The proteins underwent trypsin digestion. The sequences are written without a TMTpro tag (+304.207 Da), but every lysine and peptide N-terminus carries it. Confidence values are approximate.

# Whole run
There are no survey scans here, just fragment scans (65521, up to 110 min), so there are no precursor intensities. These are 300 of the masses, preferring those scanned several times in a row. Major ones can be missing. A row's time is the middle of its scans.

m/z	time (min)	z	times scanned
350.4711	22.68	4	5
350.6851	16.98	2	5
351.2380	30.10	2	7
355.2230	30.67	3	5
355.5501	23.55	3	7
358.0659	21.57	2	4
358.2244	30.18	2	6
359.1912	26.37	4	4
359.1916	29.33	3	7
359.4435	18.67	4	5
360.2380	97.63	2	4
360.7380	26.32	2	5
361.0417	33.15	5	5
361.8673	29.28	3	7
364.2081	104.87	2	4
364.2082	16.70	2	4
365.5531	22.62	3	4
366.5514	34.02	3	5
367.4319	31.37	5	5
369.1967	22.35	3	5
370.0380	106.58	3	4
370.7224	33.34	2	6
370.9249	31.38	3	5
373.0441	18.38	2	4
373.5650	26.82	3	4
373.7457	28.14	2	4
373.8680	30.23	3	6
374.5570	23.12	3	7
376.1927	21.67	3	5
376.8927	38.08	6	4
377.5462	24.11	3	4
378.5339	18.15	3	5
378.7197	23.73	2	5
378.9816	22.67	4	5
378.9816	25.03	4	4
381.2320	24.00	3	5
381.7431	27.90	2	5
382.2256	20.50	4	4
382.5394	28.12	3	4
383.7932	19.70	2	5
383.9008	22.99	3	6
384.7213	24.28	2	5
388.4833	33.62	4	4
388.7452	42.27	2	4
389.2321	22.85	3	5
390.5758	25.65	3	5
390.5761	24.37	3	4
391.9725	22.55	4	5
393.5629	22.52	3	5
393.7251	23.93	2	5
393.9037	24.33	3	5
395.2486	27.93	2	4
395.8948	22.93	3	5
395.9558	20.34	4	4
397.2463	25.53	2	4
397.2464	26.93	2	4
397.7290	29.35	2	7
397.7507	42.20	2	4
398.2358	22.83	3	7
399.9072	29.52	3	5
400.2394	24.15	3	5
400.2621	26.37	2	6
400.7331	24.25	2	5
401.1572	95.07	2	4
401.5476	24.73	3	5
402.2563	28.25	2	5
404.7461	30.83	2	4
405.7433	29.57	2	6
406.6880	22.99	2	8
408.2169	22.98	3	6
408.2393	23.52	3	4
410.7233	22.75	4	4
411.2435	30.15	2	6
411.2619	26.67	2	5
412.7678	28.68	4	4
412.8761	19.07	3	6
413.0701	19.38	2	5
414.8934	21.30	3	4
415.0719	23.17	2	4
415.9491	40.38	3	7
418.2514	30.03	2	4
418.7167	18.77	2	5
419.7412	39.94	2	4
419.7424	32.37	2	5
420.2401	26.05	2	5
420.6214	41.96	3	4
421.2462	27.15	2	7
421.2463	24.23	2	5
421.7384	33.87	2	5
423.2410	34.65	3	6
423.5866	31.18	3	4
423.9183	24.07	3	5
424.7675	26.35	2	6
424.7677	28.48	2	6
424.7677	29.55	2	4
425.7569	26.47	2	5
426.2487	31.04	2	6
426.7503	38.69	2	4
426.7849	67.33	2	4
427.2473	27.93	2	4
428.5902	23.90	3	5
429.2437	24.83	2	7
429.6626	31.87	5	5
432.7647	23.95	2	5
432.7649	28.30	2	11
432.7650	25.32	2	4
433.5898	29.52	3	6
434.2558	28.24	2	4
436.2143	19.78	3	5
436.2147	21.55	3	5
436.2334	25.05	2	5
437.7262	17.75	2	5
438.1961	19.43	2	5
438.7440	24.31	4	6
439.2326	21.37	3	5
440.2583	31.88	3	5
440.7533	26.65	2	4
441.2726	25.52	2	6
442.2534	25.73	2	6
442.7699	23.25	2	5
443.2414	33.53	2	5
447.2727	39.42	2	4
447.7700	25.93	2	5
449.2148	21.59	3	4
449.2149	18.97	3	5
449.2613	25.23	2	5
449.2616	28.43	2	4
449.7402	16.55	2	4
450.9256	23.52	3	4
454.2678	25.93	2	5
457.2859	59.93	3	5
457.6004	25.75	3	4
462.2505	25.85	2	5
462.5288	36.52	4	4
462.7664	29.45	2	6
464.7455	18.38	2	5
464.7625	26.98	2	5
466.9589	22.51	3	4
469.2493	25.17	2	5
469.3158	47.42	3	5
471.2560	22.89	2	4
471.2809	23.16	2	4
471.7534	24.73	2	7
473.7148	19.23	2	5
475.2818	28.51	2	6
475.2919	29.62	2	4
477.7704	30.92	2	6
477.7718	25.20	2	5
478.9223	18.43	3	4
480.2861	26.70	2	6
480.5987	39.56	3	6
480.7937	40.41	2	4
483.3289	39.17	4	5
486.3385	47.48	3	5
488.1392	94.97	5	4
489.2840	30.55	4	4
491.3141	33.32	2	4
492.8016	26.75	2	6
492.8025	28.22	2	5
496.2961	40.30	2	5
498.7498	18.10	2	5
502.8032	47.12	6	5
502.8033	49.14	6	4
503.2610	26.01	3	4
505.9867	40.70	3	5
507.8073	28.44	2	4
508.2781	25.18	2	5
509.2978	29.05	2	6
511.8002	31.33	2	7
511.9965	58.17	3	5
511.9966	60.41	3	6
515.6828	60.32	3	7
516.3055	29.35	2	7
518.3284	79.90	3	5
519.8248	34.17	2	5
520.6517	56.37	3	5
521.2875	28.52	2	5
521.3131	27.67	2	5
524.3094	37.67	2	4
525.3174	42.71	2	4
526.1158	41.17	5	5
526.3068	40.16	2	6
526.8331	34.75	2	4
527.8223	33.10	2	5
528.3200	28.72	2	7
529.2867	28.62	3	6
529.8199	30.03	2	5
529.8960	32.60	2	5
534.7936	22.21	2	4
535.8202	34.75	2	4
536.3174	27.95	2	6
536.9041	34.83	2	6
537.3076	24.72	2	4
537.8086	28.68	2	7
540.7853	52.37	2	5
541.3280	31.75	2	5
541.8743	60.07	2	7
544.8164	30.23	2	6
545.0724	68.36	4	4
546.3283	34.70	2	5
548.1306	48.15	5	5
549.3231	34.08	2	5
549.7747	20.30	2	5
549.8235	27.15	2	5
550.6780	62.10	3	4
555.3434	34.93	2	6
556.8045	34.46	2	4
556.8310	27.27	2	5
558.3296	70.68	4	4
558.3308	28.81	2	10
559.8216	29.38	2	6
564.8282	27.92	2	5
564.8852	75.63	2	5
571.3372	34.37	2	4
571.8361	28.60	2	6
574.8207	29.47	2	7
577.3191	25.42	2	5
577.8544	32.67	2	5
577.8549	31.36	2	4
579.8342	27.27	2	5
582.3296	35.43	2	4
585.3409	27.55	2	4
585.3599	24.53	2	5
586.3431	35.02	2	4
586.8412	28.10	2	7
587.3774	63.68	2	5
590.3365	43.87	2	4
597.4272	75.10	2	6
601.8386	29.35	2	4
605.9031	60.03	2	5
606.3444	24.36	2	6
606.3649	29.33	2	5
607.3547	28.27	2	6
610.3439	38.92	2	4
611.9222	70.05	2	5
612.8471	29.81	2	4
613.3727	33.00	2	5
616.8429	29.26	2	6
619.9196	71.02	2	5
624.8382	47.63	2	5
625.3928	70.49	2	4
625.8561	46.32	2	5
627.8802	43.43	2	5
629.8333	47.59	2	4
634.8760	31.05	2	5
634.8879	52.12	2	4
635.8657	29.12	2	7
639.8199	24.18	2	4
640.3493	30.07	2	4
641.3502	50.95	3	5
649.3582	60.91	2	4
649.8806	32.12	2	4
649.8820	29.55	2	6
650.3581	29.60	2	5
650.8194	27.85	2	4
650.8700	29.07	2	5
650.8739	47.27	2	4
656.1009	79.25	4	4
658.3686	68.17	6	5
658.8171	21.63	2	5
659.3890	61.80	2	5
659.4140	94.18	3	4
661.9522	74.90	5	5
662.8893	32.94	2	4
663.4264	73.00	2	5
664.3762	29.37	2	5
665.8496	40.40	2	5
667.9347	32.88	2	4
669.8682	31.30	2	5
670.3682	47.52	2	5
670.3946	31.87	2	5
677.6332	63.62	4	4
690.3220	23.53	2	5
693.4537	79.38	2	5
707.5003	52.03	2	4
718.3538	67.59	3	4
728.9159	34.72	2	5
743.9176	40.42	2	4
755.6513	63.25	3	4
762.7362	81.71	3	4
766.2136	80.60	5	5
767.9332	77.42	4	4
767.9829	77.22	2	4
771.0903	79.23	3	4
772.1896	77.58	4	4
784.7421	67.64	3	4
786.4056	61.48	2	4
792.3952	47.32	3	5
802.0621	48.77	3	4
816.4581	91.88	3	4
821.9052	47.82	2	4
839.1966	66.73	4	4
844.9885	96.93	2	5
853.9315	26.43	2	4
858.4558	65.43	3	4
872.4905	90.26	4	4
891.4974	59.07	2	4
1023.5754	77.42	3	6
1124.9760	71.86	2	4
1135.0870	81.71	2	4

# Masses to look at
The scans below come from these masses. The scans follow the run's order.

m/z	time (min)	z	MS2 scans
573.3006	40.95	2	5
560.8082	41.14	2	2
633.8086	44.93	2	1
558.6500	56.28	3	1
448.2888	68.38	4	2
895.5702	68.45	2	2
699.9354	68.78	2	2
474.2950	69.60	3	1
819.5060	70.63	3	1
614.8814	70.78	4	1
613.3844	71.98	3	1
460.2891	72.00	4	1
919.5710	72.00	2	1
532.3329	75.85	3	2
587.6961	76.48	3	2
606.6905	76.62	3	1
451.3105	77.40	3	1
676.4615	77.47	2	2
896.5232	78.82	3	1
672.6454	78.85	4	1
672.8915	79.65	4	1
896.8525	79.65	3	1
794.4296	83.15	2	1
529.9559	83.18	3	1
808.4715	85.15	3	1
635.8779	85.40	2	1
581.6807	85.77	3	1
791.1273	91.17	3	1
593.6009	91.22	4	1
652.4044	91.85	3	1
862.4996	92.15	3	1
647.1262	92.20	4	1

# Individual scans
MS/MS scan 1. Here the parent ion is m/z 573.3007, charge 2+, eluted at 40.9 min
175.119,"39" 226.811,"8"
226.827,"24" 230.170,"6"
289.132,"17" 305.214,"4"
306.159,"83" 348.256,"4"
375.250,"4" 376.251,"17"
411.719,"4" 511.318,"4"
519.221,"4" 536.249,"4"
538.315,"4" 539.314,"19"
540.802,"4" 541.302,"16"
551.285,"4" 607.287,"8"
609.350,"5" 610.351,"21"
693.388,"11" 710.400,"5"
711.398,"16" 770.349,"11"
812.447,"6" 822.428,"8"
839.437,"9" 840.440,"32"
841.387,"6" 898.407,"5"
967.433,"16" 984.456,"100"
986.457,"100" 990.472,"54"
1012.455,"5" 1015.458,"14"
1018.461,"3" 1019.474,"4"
Peptide candidates:
1. AYATEMR (99%)
Fragment matches: 175.119 y1; 289.132 y2-NH3; 305.214 cleaved tag; 306.159 y2; 348.256 a1; 376.251 b1; 511.318 a2; 519.221 y4-NH3; 536.249 y4; 539.314 b2; 607.287 y5; 610.351 b3; 693.388 b4-H2O; 711.398 b4; 770.349 y6; 812.447 a5; 822.428 b5-H2O; 840.440 b5

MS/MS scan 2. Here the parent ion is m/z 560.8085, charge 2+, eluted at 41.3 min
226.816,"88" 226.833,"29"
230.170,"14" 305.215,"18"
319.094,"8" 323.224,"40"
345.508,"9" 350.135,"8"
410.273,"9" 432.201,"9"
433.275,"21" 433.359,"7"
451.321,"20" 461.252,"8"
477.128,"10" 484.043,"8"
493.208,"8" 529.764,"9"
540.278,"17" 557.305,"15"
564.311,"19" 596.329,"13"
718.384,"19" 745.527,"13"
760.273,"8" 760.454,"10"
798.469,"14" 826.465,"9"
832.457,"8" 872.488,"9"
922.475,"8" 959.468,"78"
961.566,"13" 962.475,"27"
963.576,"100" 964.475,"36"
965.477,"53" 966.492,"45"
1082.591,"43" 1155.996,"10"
Peptide candidates:
1. GAMPGVER (90%)
Fragment matches: 305.215 cleaved tag; 433.275 b2; 540.278 y5-NH3; 557.305 y5; 564.311 b3; 718.384 b5

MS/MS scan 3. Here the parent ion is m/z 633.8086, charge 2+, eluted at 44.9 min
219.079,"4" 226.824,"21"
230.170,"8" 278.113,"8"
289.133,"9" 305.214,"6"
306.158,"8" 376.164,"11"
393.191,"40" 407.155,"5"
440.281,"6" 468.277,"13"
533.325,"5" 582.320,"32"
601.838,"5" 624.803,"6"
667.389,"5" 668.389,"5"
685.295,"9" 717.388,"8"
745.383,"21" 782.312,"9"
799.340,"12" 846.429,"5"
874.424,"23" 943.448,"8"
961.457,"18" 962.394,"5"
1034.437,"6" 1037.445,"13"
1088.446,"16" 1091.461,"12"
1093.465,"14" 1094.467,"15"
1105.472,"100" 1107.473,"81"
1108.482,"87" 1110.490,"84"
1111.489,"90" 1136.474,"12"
Peptide candidates:
1. YNYESMR (99%)
Fragment matches: 289.133 y2-NH3; 305.214 cleaved tag; 306.158 y2; 376.164 y3-NH3; 393.191 y3; 407.155 internal NYE; 440.281 a1; 468.277 b1; 582.320 b2; 624.803 precursor-H2O(2+); 685.295 y5; 717.388 a3; 745.383 b3; 782.312 y6-NH3; 799.340 y6; 846.429 a4; 874.424 b4; 943.448 b5-H2O; 961.457 b5

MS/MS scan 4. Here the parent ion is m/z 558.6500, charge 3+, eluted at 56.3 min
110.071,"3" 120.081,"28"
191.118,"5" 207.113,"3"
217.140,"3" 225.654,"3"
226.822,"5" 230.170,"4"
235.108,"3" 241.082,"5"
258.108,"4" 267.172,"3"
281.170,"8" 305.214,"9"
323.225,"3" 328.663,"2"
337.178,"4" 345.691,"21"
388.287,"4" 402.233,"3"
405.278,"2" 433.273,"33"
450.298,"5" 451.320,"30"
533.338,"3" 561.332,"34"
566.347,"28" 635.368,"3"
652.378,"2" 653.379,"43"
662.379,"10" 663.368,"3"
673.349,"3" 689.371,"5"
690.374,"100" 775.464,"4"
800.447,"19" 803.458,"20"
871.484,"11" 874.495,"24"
Peptide candidates:
1. QQEIAFSDK (99%)
Fragment matches: 120.081 Imm-F; 207.113 internal FS-CO; 235.108 internal FS; 258.108 internal QE; 305.214 cleaved tag; 405.278 a1; 433.273 b1; 451.320 y1; 533.338 a2; 561.332 b2; 566.347 y2; 635.368 y3-H2O; 653.379 y3; 662.379 a3; 673.349 b3-NH3; 690.374 b3; 775.464 a4; 800.447 y4; 803.458 b4; 871.484 y5; 874.495 b5

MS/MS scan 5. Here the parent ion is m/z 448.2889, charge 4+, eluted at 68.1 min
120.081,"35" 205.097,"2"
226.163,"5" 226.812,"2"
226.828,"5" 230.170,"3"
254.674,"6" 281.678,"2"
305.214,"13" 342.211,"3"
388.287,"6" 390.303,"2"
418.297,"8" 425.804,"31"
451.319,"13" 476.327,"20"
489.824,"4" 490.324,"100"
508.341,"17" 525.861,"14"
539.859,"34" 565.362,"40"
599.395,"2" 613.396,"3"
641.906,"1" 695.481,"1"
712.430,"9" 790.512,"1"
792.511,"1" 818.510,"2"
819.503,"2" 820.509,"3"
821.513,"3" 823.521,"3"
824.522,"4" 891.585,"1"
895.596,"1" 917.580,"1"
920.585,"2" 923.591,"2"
Peptide candidates:
1. LKEVFGGK (99%)
Fragment matches: 120.081 Imm-F; 205.097 internal FG; 226.163 y1(2+); 254.674 y2(2+); 305.214 cleaved tag; 390.303 a1; 418.297 b1; 425.804 b2(2+); 451.319 y1; 490.324 b3(2+); 508.341 y2; 539.859 b4(2+); 565.362 y3; 613.396 b5(2+); 641.906 b6(2+); 712.430 y4

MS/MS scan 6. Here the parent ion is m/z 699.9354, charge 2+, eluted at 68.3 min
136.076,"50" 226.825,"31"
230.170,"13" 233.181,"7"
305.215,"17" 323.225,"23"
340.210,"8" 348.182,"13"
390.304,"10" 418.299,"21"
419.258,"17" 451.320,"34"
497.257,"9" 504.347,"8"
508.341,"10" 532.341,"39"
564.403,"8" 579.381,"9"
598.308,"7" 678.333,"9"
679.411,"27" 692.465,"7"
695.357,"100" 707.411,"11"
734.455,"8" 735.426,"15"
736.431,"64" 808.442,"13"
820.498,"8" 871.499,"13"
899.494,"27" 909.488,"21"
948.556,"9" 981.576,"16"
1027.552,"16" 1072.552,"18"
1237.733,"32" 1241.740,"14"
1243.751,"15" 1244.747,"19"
Peptide candidates:
1. ITGMLQK (95%)
Fragment matches: 305.215 cleaved tag; 390.304 a1; 418.299 b1; 451.320 y1; 579.381 y2; 692.465 y3; 707.411 b4; 820.498 b5; 948.556 b6; 981.576 y6
Probable second peptide in the scan: NIFGYQYTIPTHQGR [z=3] - 497.257 y4; 532.341 b2; 598.308 y5; 679.411 b3; 695.357 y6; 736.431 b4; 808.442 y7; 899.494 b5; 909.488 y8; 1027.552 b6; 1072.552 y9

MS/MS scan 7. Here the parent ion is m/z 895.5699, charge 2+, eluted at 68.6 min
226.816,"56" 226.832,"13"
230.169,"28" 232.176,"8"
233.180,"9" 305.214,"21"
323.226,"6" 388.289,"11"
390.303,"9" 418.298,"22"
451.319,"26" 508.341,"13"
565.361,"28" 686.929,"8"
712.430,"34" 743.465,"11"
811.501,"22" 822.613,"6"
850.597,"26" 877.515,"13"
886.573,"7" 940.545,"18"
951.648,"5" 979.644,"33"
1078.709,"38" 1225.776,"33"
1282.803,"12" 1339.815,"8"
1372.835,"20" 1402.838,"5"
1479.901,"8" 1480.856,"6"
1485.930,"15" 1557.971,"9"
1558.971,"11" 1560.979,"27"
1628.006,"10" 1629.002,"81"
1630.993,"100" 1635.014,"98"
Same neutral mass as scan 5, at another charge. Recurring here: scan 5's b1, y1, y2, y3 and y4.
Peptide candidates:
1. LKEVFGGK (99%)
Fragment matches: 305.214 cleaved tag; 390.303 a1; 418.298 b1; 451.319 y1; 508.341 y2; 565.361 y3; 686.929 y7(2+); 712.430 y4; 811.501 y5; 822.613 a2; 850.597 b2; 886.573 precursor-H2O(2+); 940.545 y6; 951.648 a3; 979.644 b3; 1078.709 b4; 1225.776 b5; 1282.803 b6; 1339.815 b7; 1372.835 y7

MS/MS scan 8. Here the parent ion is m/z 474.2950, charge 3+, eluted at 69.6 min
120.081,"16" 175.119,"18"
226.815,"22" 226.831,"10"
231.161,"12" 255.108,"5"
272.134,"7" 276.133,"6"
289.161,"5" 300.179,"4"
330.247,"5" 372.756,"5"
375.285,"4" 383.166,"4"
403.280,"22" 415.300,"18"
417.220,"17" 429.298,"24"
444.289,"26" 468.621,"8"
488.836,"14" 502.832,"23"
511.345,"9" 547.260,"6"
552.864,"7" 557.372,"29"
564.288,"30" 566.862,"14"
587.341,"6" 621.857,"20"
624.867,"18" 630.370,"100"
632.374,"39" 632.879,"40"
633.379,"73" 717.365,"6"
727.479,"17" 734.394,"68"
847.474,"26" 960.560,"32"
Peptide candidates:
1. RLLGLFQNR (99%)
Fragment matches: 120.081 Imm-F; 175.119 y1; 231.161 b1(2+); 272.134 y2-NH3; 276.133 internal FQ; 289.161 y2; 372.756 b4(2+); 417.220 y3; 429.298 b5(2+); 468.621 precursor-NH3(3+); 502.832 b6(2+); 547.260 y4-NH3; 557.372 b2-NH3; 564.288 y4; 566.862 b7(2+); 717.365 y6-NH3; 727.479 b4-NH3; 734.394 y6; 847.474 y7; 960.560 y8

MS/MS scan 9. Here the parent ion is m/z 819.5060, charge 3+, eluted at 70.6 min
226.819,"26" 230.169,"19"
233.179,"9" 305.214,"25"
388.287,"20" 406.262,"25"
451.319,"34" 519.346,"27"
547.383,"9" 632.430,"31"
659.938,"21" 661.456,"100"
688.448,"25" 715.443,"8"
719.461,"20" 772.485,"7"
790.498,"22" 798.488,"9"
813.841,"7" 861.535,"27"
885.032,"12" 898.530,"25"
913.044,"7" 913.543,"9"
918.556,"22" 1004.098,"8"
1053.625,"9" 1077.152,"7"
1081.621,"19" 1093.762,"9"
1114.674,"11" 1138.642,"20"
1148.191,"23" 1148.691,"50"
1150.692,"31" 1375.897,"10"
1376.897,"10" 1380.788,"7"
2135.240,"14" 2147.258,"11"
Peptide candidates:
1. TLLSAAGYGPQKPLK (99%)
Fragment matches: 305.214 cleaved tag; 406.262 b1; 451.319 y1; 519.346 b2; 547.383 y4(2+); 632.430 b3; 659.938 y6(2+); 661.456 y3; 688.448 y7(2+); 715.443 internal GPQK; 719.461 b4; 772.485 b5-H2O; 790.498 b5; 798.488 y9(2+); 861.535 b6; 898.530 b12(2+); 913.044 y12(2+); 913.543 y12(2+) isotope; 918.556 b7; 1053.625 a8; 1081.621 b8; 1093.762 y4; 1138.642 b9; 1375.897 y7; 1376.897 y7 isotope

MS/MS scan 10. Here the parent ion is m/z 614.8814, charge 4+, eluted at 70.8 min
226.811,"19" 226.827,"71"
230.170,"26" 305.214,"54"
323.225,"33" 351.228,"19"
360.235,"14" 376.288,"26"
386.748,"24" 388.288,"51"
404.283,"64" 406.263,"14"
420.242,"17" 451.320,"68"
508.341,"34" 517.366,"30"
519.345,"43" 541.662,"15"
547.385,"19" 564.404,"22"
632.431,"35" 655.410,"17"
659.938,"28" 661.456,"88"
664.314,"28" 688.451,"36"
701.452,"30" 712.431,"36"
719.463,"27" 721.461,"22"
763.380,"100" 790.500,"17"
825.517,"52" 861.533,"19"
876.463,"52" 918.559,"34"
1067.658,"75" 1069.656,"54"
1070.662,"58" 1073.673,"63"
Same neutral mass as scan 9, in a different charge state and at about the same time. Shared peaks include scan 9's b5, b6, b7, y1, y3, y4(2+), y6(2+) and y7(2+).
Peptide candidates:
1. TLLSAAGYGPQKPLK (99%)
Fragment matches: 305.214 cleaved tag; 406.263 b1; 451.320 y1; 519.345 b2; 547.385 y4(2+); 564.404 y2; 632.431 b3; 659.938 y6(2+); 661.456 y3; 688.451 y7(2+); 701.452 b4-H2O; 719.463 b4; 790.500 b5; 861.533 b6; 918.559 b7

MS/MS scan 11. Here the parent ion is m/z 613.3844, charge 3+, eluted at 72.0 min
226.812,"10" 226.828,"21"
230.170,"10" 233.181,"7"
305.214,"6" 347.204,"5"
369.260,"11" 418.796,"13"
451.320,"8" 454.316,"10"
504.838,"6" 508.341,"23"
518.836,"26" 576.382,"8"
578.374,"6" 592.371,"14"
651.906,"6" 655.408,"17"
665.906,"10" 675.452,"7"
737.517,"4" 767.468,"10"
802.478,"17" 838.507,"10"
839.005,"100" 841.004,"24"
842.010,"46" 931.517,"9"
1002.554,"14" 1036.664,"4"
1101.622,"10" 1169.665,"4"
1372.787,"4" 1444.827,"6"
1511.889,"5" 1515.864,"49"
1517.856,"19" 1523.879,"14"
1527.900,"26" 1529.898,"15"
Peptide candidates:
1. KVAEFFGK (99%)
Fragment matches: 305.214 cleaved tag; 369.260 b1(2+); 418.796 b2(2+); 451.320 y1; 454.316 b3(2+); 508.341 y2; 518.836 b4(2+); 592.371 b5(2+); 655.408 y3; 665.906 b6(2+); 737.517 b1; 802.478 y4; 931.517 y5; 1002.554 y6; 1036.664 b4; 1101.622 y7

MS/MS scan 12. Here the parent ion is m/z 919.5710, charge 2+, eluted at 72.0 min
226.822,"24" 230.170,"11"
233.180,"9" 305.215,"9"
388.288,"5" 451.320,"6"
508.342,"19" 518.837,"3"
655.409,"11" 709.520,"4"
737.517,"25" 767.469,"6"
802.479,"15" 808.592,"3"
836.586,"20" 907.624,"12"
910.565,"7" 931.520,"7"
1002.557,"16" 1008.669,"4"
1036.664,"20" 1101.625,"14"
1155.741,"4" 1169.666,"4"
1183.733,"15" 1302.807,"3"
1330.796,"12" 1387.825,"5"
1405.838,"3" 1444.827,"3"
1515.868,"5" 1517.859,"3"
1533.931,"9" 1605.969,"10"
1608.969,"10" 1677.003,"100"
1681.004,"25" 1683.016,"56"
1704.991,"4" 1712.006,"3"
The same neutral mass as scan 11, in a different charge state and at about the same time. The peaks in common include that scan's b4(2+), y1, y2, y3, y4, y5, y6 and y7.
Peptide candidates:
1. KVAEFFGK (99%)
Fragment matches: 305.215 cleaved tag; 451.320 y1; 508.342 y2; 518.837 b4(2+); 655.409 y3; 709.520 a1; 737.517 b1; 802.479 y4; 808.592 a2; 836.586 b2; 907.624 b3; 910.565 precursor-H2O(2+); 931.520 y5; 1002.557 y6; 1008.669 a4; 1036.664 b4; 1101.625 y7; 1155.741 a5; 1183.733 b5; 1302.807 a6; 1330.796 b6; 1387.825 b7

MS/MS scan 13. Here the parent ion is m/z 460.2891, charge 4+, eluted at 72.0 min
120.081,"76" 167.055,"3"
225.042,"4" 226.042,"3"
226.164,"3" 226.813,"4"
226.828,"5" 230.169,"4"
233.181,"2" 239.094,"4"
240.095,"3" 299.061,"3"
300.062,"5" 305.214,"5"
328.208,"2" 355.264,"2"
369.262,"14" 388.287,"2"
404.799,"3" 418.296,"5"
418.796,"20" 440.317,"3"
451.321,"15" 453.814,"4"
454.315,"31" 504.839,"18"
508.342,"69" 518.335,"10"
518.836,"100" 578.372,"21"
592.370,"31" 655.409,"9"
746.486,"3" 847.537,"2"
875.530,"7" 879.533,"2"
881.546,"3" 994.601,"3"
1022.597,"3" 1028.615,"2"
Same neutral mass as scan 12, at another charge and at about the same time. The peaks in common include scan 12's b4(2+), y1, y2 and y3.
Peptide candidates:
1. KVAEFFGK (99%)
Fragment matches: 120.081 Imm-F; 226.164 y1(2+); 305.214 cleaved tag; 328.208 y3(2+); 369.262 b1(2+); 418.796 b2(2+); 451.321 y1; 454.315 b3(2+); 508.342 y2; 518.836 b4(2+); 592.370 b5(2+); 655.409 y3

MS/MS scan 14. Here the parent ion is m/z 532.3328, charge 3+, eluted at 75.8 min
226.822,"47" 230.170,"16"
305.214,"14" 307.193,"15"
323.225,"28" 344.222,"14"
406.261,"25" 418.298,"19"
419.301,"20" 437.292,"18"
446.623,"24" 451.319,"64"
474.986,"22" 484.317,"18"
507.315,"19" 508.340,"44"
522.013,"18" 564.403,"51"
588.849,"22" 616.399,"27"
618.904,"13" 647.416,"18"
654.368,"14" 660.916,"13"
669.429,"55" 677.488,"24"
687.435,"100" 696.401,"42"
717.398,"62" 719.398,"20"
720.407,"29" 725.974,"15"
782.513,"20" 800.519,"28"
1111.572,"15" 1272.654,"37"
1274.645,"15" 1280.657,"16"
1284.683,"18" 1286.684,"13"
Peptide candidates:
1. TPIAIVGMGK (99%)
Fragment matches: 305.214 cleaved tag; 406.261 b1; 451.319 y1; 508.340 y2; 616.399 b3; 669.429 b4-H2O; 687.435 b4; 696.401 y4; 782.513 b5-H2O; 800.519 b5

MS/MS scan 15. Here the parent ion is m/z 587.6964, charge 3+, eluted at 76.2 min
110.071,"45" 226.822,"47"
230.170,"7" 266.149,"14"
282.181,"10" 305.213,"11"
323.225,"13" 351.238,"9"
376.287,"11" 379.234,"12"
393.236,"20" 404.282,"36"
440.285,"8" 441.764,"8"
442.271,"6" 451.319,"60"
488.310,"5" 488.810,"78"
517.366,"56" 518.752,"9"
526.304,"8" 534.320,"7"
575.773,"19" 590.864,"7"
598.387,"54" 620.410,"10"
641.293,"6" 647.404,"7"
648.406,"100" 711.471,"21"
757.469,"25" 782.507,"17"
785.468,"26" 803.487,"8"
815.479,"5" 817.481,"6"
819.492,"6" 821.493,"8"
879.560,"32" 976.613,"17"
Peptide candidates:
1. VIMHPPAIFK (99%)
Fragment matches: 110.071 Imm-H; 266.149 internal PPA; 282.181 internal PAI; 305.213 cleaved tag; 376.287 a1; 379.234 internal PPAI; 393.236 b4(2+); 404.282 b1; 440.285 y5(2+); 441.764 b5(2+); 451.319 y1; 488.810 y6(2+); 517.366 b2; 526.304 internal PPAIF; 598.387 y2; 620.410 a3; 648.406 b3; 711.471 y3; 757.469 a4; 782.507 y4; 785.468 b4; 879.560 y5; 976.613 y6

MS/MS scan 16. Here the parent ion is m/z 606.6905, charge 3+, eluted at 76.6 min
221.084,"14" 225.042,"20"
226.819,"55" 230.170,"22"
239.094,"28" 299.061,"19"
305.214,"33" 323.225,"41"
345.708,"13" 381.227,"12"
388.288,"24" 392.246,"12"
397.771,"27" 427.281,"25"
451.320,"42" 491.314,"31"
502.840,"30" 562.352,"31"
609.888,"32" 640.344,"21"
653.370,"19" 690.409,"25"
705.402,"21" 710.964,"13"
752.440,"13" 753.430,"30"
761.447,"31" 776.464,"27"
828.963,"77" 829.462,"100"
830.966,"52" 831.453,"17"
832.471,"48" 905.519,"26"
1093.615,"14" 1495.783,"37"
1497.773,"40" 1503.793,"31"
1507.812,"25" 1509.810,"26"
Peptide candidates:
1. GMFLPDRFVK (90%)
Fragment matches: 305.214 cleaved tag; 427.281 y4(2+); 451.320 y1; 640.344 b3; 753.430 b4; 832.471 b5-H2O

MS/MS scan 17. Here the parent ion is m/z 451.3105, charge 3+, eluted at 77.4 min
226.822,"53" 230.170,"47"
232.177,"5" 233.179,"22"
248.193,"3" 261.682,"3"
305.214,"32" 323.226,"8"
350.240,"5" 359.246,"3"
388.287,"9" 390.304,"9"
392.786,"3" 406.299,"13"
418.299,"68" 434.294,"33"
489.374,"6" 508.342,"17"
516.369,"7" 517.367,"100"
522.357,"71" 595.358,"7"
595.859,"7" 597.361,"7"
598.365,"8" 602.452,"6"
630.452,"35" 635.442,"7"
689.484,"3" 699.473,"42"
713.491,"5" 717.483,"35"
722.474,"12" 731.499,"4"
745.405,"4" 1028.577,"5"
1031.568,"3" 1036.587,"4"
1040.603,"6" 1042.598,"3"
Peptide candidates:
1. LVISIAK (95%)
Fragment matches: 261.682 y2(2+); 305.214 cleaved tag; 390.304 a1; 418.299 b1; 434.294 y1-NH3; 489.374 a2; 517.367 b2; 522.357 y2; 602.452 a3; 630.452 b3; 635.442 y3; 689.484 a4; 699.473 b4-H2O; 717.483 b4; 722.474 y4

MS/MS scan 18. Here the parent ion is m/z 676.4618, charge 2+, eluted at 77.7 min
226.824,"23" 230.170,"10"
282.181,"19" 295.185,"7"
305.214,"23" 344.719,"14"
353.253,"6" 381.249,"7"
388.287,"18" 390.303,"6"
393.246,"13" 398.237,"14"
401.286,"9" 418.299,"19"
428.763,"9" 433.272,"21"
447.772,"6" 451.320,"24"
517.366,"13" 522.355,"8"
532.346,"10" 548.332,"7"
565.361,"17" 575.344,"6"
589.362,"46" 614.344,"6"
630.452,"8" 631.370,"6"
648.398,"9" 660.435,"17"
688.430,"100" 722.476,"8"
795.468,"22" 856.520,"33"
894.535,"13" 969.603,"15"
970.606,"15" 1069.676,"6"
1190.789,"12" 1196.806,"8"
Same neutral mass as scan 17, at another charge and at about the same time. The peaks in common include that scan's b1, b2, b3, y2 and y4.
Peptide candidates:
1. LVISIAK (90%)
Fragment matches: 305.214 cleaved tag; 390.303 a1; 418.299 b1; 451.320 y1; 517.366 b2; 522.355 y2; 630.452 b3; 722.476 y4

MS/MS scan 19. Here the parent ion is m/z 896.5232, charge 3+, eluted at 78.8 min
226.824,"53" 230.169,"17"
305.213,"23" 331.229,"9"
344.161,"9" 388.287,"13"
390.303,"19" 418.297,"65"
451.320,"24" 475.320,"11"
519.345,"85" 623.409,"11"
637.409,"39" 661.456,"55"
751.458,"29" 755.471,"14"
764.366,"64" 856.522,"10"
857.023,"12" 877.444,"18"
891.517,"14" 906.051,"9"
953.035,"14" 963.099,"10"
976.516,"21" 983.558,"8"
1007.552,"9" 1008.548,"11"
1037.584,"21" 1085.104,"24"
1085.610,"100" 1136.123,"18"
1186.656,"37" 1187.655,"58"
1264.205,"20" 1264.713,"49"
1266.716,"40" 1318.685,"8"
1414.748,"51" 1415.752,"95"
Peptide candidates:
1. LTPPAGKPMPIVIPSYNGAR (90%)
Fragment matches: 305.213 cleaved tag; 390.303 a1; 418.297 b1; 519.345 b2; 637.409 b7(2+); 751.458 b9(2+); 755.471 internal PPAGK; 764.366 y7; 856.522 b11(2+); 857.023 b11(2+) isotope; 877.444 y8; 906.051 b12(2+); 976.516 y9; 1085.104 y18(2+); 1186.656 y11; 1414.748 y13

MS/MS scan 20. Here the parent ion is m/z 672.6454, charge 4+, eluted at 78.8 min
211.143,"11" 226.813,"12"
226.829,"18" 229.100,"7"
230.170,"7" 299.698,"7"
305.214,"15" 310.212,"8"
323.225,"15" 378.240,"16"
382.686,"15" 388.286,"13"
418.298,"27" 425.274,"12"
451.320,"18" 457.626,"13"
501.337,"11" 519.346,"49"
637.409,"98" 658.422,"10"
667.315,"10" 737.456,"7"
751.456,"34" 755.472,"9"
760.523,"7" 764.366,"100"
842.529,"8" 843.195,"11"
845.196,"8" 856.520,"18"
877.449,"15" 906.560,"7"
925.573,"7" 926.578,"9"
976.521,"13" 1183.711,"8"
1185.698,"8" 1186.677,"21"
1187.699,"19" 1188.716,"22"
Same neutral mass as scan 19, in a different charge state and at about the same time. Recurring here: scan 19's b1, b2, b7(2+), b9(2+), b11(2+), y7, y8 and y9.
Peptide candidates:
1. LTPPAGKPMPIVIPSYNGAR (90%)
Fragment matches: 211.143 internal PI; 229.100 internal PM; 305.214 cleaved tag; 310.212 internal PIV; 382.686 y7(2+); 418.298 b1; 501.337 b2-H2O; 519.346 b2; 637.409 b7(2+); 658.422 internal PAGK; 667.315 y6; 751.456 b9(2+); 755.472 internal PPAGK; 764.366 y7; 856.520 b11(2+); 877.449 y8; 976.521 y9

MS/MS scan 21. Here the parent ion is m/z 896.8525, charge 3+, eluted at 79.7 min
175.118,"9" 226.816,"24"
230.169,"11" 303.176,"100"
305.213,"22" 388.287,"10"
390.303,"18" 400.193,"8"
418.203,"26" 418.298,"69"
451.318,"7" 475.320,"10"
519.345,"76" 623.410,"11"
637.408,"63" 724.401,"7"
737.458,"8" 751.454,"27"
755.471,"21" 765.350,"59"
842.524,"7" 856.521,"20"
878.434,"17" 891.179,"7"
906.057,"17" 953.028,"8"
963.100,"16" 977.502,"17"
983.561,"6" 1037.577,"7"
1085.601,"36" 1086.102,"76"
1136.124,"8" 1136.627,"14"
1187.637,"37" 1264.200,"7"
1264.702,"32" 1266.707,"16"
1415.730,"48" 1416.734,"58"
Against scan 20, the neutral mass is about 0.98 Da heavier. Shared peaks include that scan's b1, b2, b7(2+), b9(2+) and b11(2+). Moved by the same mass: scan 20's y7 to 765.350, y8 to 878.434, y9 to 977.502.
Peptide candidates:
1. LTPPAGKPMPIVIPSYN[+0.9840]GAR (98%)
Fragment matches: 175.118 y1; 303.176 y3; 305.213 cleaved tag; 390.303 a1; 400.193 y4-H2O; 418.203 y4; 418.298 b1; 519.345 b2; 637.408 b7(2+); 751.454 b9(2+); 755.471 internal PPAGK; 765.350 y7; 856.521 b11(2+); 878.434 y8; 891.179 precursor-NH3(3+); 906.057 b12(2+); 953.028 y15(2+); 977.502 y9; 1085.601 y18(2+); 1086.102 y18(2+) isotope; 1136.124 y19(2+); 1136.627 y19(2+) isotope; 1187.637 y11; 1415.730 y13; 1416.734 y13 isotope

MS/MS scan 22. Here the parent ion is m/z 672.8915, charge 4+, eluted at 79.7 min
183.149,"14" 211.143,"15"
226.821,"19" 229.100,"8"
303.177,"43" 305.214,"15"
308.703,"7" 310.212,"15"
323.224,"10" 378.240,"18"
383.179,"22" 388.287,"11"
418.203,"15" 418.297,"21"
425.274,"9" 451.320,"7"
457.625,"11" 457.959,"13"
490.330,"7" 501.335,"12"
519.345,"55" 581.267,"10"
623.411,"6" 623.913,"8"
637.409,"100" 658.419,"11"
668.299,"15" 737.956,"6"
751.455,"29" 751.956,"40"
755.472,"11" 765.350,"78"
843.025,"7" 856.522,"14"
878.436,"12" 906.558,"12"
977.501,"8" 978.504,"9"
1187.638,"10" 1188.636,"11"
The same neutral mass as scan 21, at another charge and at about the same time. The peaks in common include that scan's b9(2+), b11(2+), y3, y4, y7, y8, y9 and y11.
Peptide candidates:
1. LTPPAGKPMPIVIPSYN[+0.9840]GAR (99%)
Fragment matches: 183.149 internal PI-CO; 211.143 internal PI; 229.100 internal PM; 303.177 y3; 305.214 cleaved tag; 310.212 internal PIV; 383.179 y7(2+); 418.203 y4; 418.297 b1; 490.330 internal GK; 501.335 b2-H2O; 519.345 b2; 581.267 y5; 637.409 b7(2+); 658.419 internal PAGK; 668.299 y6; 751.455 b9(2+); 751.956 b9(2+) isotope; 755.472 internal PPAGK; 765.350 y7; 856.522 b11(2+); 878.436 y8; 977.501 y9; 978.504 y9 isotope; 1187.638 y11; 1188.636 y11 isotope

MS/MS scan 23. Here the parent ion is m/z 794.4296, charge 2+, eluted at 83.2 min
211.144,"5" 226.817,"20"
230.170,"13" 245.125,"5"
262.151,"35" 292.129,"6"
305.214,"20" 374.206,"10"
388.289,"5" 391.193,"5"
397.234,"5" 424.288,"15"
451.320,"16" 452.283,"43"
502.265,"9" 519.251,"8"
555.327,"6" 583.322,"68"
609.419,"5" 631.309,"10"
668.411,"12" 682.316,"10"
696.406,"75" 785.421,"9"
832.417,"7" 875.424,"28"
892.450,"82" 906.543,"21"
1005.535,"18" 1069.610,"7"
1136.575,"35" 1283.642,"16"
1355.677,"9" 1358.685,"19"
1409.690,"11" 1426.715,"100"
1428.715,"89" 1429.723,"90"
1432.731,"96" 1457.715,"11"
Peptide candidates:
1. FMIPLYQESR (99%)
Fragment matches: 211.144 internal IP; 245.125 y2-NH3; 262.151 y2; 292.129 internal YQ; 305.214 cleaved tag; 374.206 internal PLY; 391.193 y3; 424.288 a1; 452.283 b1; 502.265 internal PLYQ; 519.251 y4; 555.327 a2; 583.322 b2; 631.309 internal PLYQE; 668.411 a3; 682.316 y5; 696.406 b3; 785.421 precursor-H2O(2+); 875.424 y7-NH3; 892.450 y7; 906.543 b5; 1005.535 y8; 1069.610 b6; 1136.575 y9

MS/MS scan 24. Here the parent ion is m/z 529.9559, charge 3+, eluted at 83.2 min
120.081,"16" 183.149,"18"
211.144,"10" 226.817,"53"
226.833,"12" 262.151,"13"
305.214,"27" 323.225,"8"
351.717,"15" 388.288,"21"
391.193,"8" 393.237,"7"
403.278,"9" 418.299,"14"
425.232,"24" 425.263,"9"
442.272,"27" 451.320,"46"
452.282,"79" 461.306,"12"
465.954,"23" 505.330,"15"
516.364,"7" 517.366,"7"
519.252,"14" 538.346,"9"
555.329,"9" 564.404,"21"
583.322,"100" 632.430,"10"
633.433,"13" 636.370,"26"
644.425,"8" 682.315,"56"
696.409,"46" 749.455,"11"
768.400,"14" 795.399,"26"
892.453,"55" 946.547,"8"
Same neutral mass as scan 23, in a different charge state and at about the same time. Recurring here: that scan's b1, b2, b3, y2, y3, y4, y5 and y7.
Peptide candidates:
1. FMIPLYQESR (99%)
Fragment matches: 120.081 Imm-F; 183.149 internal IP-CO; 211.144 internal IP; 262.151 y2; 305.214 cleaved tag; 391.193 y3; 452.282 b1; 519.252 y4; 555.329 a2; 583.322 b2; 682.315 y5; 696.409 b3; 795.399 y6; 892.453 y7

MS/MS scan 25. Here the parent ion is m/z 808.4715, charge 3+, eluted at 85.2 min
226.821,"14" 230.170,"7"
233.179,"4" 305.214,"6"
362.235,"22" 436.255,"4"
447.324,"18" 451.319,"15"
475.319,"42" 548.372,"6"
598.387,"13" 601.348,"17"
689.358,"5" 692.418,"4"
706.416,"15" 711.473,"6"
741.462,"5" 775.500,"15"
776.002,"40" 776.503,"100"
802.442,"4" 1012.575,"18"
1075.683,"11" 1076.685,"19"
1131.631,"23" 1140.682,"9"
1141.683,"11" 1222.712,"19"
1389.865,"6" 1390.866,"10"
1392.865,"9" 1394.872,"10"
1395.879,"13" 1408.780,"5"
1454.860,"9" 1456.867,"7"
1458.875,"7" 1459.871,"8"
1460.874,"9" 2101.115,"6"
Peptide candidates:
1. MFKGEPLPLLSQVAER (90%)
Fragment matches: 305.214 cleaved tag; 436.255 b1; 601.348 b5(2+); 689.358 y6; 706.416 b7(2+); 802.442 y7; 1012.575 y9; 1222.712 y11; 1408.780 y13

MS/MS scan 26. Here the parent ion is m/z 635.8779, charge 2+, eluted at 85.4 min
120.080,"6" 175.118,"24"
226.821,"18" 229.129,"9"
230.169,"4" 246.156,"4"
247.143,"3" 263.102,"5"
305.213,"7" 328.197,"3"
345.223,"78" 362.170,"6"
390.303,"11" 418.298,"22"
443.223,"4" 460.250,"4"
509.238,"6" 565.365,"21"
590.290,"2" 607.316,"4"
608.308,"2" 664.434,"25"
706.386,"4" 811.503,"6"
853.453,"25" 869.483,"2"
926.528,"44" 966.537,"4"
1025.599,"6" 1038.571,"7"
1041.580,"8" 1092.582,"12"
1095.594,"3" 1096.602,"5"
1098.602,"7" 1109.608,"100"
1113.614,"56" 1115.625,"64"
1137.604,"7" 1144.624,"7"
Peptide candidates:
1. IFVFDVAR (99%)
Fragment matches: 120.080 Imm-F; 175.118 y1; 229.129 y2-NH3; 246.156 y2; 247.143 internal FV; 263.102 internal FD; 305.213 cleaved tag; 328.197 y3-NH3; 345.223 y3; 362.170 internal VFD; 390.303 a1; 418.298 b1; 443.223 y4-NH3; 460.250 y4; 509.238 internal FVFD; 565.365 b2; 590.290 y5-NH3; 607.316 y5; 664.434 b3; 706.386 y6; 811.503 b4; 853.453 y7; 926.528 b5; 1025.599 b6

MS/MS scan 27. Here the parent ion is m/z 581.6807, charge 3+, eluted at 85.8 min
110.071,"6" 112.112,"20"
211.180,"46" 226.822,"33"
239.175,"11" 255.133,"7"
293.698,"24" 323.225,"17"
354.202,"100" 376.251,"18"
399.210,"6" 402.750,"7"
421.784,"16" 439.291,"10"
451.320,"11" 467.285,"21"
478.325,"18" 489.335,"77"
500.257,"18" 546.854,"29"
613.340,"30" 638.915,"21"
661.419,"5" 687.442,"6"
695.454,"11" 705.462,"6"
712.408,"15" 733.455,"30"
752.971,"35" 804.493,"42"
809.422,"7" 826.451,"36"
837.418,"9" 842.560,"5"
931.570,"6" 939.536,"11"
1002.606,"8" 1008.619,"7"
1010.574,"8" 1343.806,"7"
Peptide candidates:
1. ALPFAINVLTHSR (99%)
Fragment matches: 110.071 Imm-H; 376.251 b1; 399.210 y3; 489.335 b2; 500.257 y4; 613.340 y5; 705.462 a4; 712.408 y6; 733.455 b4; 804.493 b5; 809.422 y7-NH3; 826.451 y7; 939.536 y8; 1010.574 y9

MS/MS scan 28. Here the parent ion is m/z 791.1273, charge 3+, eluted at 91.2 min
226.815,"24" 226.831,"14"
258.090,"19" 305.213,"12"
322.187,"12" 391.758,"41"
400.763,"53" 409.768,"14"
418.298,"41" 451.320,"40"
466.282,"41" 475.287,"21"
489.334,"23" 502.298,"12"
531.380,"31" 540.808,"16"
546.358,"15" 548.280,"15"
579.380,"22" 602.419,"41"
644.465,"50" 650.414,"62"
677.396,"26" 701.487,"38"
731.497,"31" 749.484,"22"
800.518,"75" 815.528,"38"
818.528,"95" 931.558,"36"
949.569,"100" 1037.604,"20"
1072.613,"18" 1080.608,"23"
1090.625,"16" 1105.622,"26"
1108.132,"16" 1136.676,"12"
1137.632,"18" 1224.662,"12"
Peptide candidates:
1. IAIVNM[+15.9949]GSLFQQVAQK (90%)
Fragment matches: 305.213 cleaved tag; 418.298 b1; 451.320 y1; 489.334 b2; 579.380 y2; 602.419 b3; 650.414 y3; 701.487 b4; 749.484 y4; 815.528 b5

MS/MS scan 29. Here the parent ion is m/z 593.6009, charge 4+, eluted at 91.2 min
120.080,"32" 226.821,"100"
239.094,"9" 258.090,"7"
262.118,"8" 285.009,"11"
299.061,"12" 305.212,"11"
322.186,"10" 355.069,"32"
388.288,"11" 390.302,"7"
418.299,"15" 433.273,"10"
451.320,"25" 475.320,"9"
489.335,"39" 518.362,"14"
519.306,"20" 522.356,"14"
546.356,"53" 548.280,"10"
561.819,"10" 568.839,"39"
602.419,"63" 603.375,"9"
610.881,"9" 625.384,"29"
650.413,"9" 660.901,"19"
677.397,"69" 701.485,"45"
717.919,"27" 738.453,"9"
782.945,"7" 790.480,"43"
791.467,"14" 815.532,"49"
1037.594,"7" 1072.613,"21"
Peptide candidates:
1. AGLMLFNAVIGKPEFR (60%)
2. AGLMLFNALVGKPEFR (30%)
Fragment matches, taking the likeliest candidate: 120.080 Imm-F; 305.212 cleaved tag; 322.186 y2; 433.273 b2; 518.362 a3; 519.306 y6(2+); 546.356 b3; 548.280 y4; 625.384 y8(2+); 660.901 y9(2+); 677.397 b4; 717.919 y10(2+); 782.945 y11-NH3(2+); 790.480 b5; 791.467 y11(2+); 1037.594 y6

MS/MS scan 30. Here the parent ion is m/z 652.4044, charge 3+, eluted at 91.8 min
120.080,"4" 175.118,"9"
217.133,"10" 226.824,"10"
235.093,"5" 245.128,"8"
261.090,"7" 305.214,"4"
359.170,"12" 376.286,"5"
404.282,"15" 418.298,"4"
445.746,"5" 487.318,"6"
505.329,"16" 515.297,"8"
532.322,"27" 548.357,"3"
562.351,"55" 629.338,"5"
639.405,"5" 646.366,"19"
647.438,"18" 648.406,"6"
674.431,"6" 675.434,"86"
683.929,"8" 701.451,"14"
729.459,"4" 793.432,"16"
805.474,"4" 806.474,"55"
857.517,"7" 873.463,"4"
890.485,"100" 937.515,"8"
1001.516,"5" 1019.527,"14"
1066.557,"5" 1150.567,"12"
Peptide candidates:
1. LSPVLNGLQNLTLLR (90%)
Fragment matches: 175.118 y1; 305.214 cleaved tag; 418.298 b1; 487.318 b2-H2O; 505.329 b2; 701.451 b4; 729.459 y6; 857.517 y7
Probable second peptide in the scan: VTGIMMEPFNPFLR [z=3] - 532.322 y4; 562.351 b3; 646.366 y5; 675.434 b4; 793.432 y6; 806.474 b5; 890.485 y7; 937.515 b6; 1019.527 y8; 1066.557 b7; 1150.567 y9

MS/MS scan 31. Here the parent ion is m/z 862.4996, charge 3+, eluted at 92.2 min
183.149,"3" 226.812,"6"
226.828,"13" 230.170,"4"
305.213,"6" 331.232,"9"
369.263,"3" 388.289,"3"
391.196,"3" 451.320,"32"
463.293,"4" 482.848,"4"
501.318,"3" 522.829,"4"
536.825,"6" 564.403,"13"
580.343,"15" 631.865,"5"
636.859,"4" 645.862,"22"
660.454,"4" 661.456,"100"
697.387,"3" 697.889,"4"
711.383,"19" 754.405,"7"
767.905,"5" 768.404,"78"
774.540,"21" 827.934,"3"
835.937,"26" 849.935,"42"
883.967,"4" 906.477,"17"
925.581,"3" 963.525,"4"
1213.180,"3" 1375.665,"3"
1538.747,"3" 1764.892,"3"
Peptide candidates:
1. KGMFSMMNYLLPLK (99%)
Fragment matches: 305.213 cleaved tag; 331.232 y3(2+); 369.263 b1(2+); 391.196 internal NYL; 451.320 y1; 463.293 b3(2+); 536.825 b4(2+); 564.403 y2; 580.343 b5(2+); 636.859 b6-H2O(2+); 645.862 b6(2+); 661.456 y3; 711.383 b7(2+); 768.404 b8(2+); 774.540 y4; 849.935 b9(2+); 906.477 b10(2+); 925.581 b3

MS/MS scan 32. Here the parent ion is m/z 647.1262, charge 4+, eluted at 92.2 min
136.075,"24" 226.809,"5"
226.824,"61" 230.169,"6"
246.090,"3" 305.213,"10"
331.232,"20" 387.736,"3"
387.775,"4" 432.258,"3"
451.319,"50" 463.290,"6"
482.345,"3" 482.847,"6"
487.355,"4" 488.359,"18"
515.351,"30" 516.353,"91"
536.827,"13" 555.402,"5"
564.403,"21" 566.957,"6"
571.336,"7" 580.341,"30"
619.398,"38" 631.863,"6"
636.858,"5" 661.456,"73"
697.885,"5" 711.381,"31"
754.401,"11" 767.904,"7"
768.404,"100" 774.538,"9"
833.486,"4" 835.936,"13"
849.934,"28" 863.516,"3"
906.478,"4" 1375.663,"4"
The same neutral mass as scan 31, at another charge and at about the same time. Shared peaks include scan 31's b8(2+), b9(2+), b10(2+), y1, y2, y3, y3(2+) and y4.
Peptide candidates:
1. KGMFSMMNYLLPLK (99%)
Fragment matches: 136.075 Imm-Y; 246.090 internal MN; 305.213 cleaved tag; 331.232 y3(2+); 387.775 y4(2+); 451.319 y1; 463.290 b3(2+); 536.827 b4(2+); 564.403 y2; 571.336 b5-H2O(2+); 580.341 b5(2+); 636.858 b6-H2O(2+); 661.456 y3; 711.381 b7(2+); 768.404 b8(2+); 774.538 y4; 849.934 b9(2+); 906.478 b10(2+)

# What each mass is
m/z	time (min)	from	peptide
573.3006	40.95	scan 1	AYATEMR
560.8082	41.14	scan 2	GAMPGVER
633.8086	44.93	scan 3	YNYESMR
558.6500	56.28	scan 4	QQEIAFSDK
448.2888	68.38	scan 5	LKEVFGGK
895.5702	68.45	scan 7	LKEVFGGK
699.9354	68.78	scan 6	ITGMLQK
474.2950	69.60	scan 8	RLLGLFQNR
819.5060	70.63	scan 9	TLLSAAGYGPQKPLK
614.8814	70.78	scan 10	TLLSAAGYGPQKPLK
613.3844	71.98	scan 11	KVAEFFGK
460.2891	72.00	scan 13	KVAEFFGK
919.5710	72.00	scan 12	KVAEFFGK
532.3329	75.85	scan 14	TPIAIVGMGK
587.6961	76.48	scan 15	VIMHPPAIFK
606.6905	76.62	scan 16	GMFLPDRFVK
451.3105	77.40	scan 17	LVISIAK
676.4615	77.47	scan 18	LVISIAK
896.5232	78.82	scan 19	LTPPAGKPMPIVIPSYNGAR
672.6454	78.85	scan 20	LTPPAGKPMPIVIPSYNGAR
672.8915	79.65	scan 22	LTPPAGKPMPIVIPSYN[+0.9840]GAR
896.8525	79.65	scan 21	LTPPAGKPMPIVIPSYN[+0.9840]GAR
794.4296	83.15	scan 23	FMIPLYQESR
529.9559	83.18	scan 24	FMIPLYQESR
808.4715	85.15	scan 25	MFKGEPLPLLSQVAER
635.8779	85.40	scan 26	IFVFDVAR
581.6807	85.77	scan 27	ALPFAINVLTHSR
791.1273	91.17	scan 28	IAIVNM[+15.9949]GSLFQQVAQK
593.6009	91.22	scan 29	AGLMLFNAVIGKPEFR (uncertain)
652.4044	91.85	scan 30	LSPVLNGLQNLTLLR
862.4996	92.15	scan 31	KGMFSMMNYLLPLK
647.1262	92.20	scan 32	KGMFSMMNYLLPLK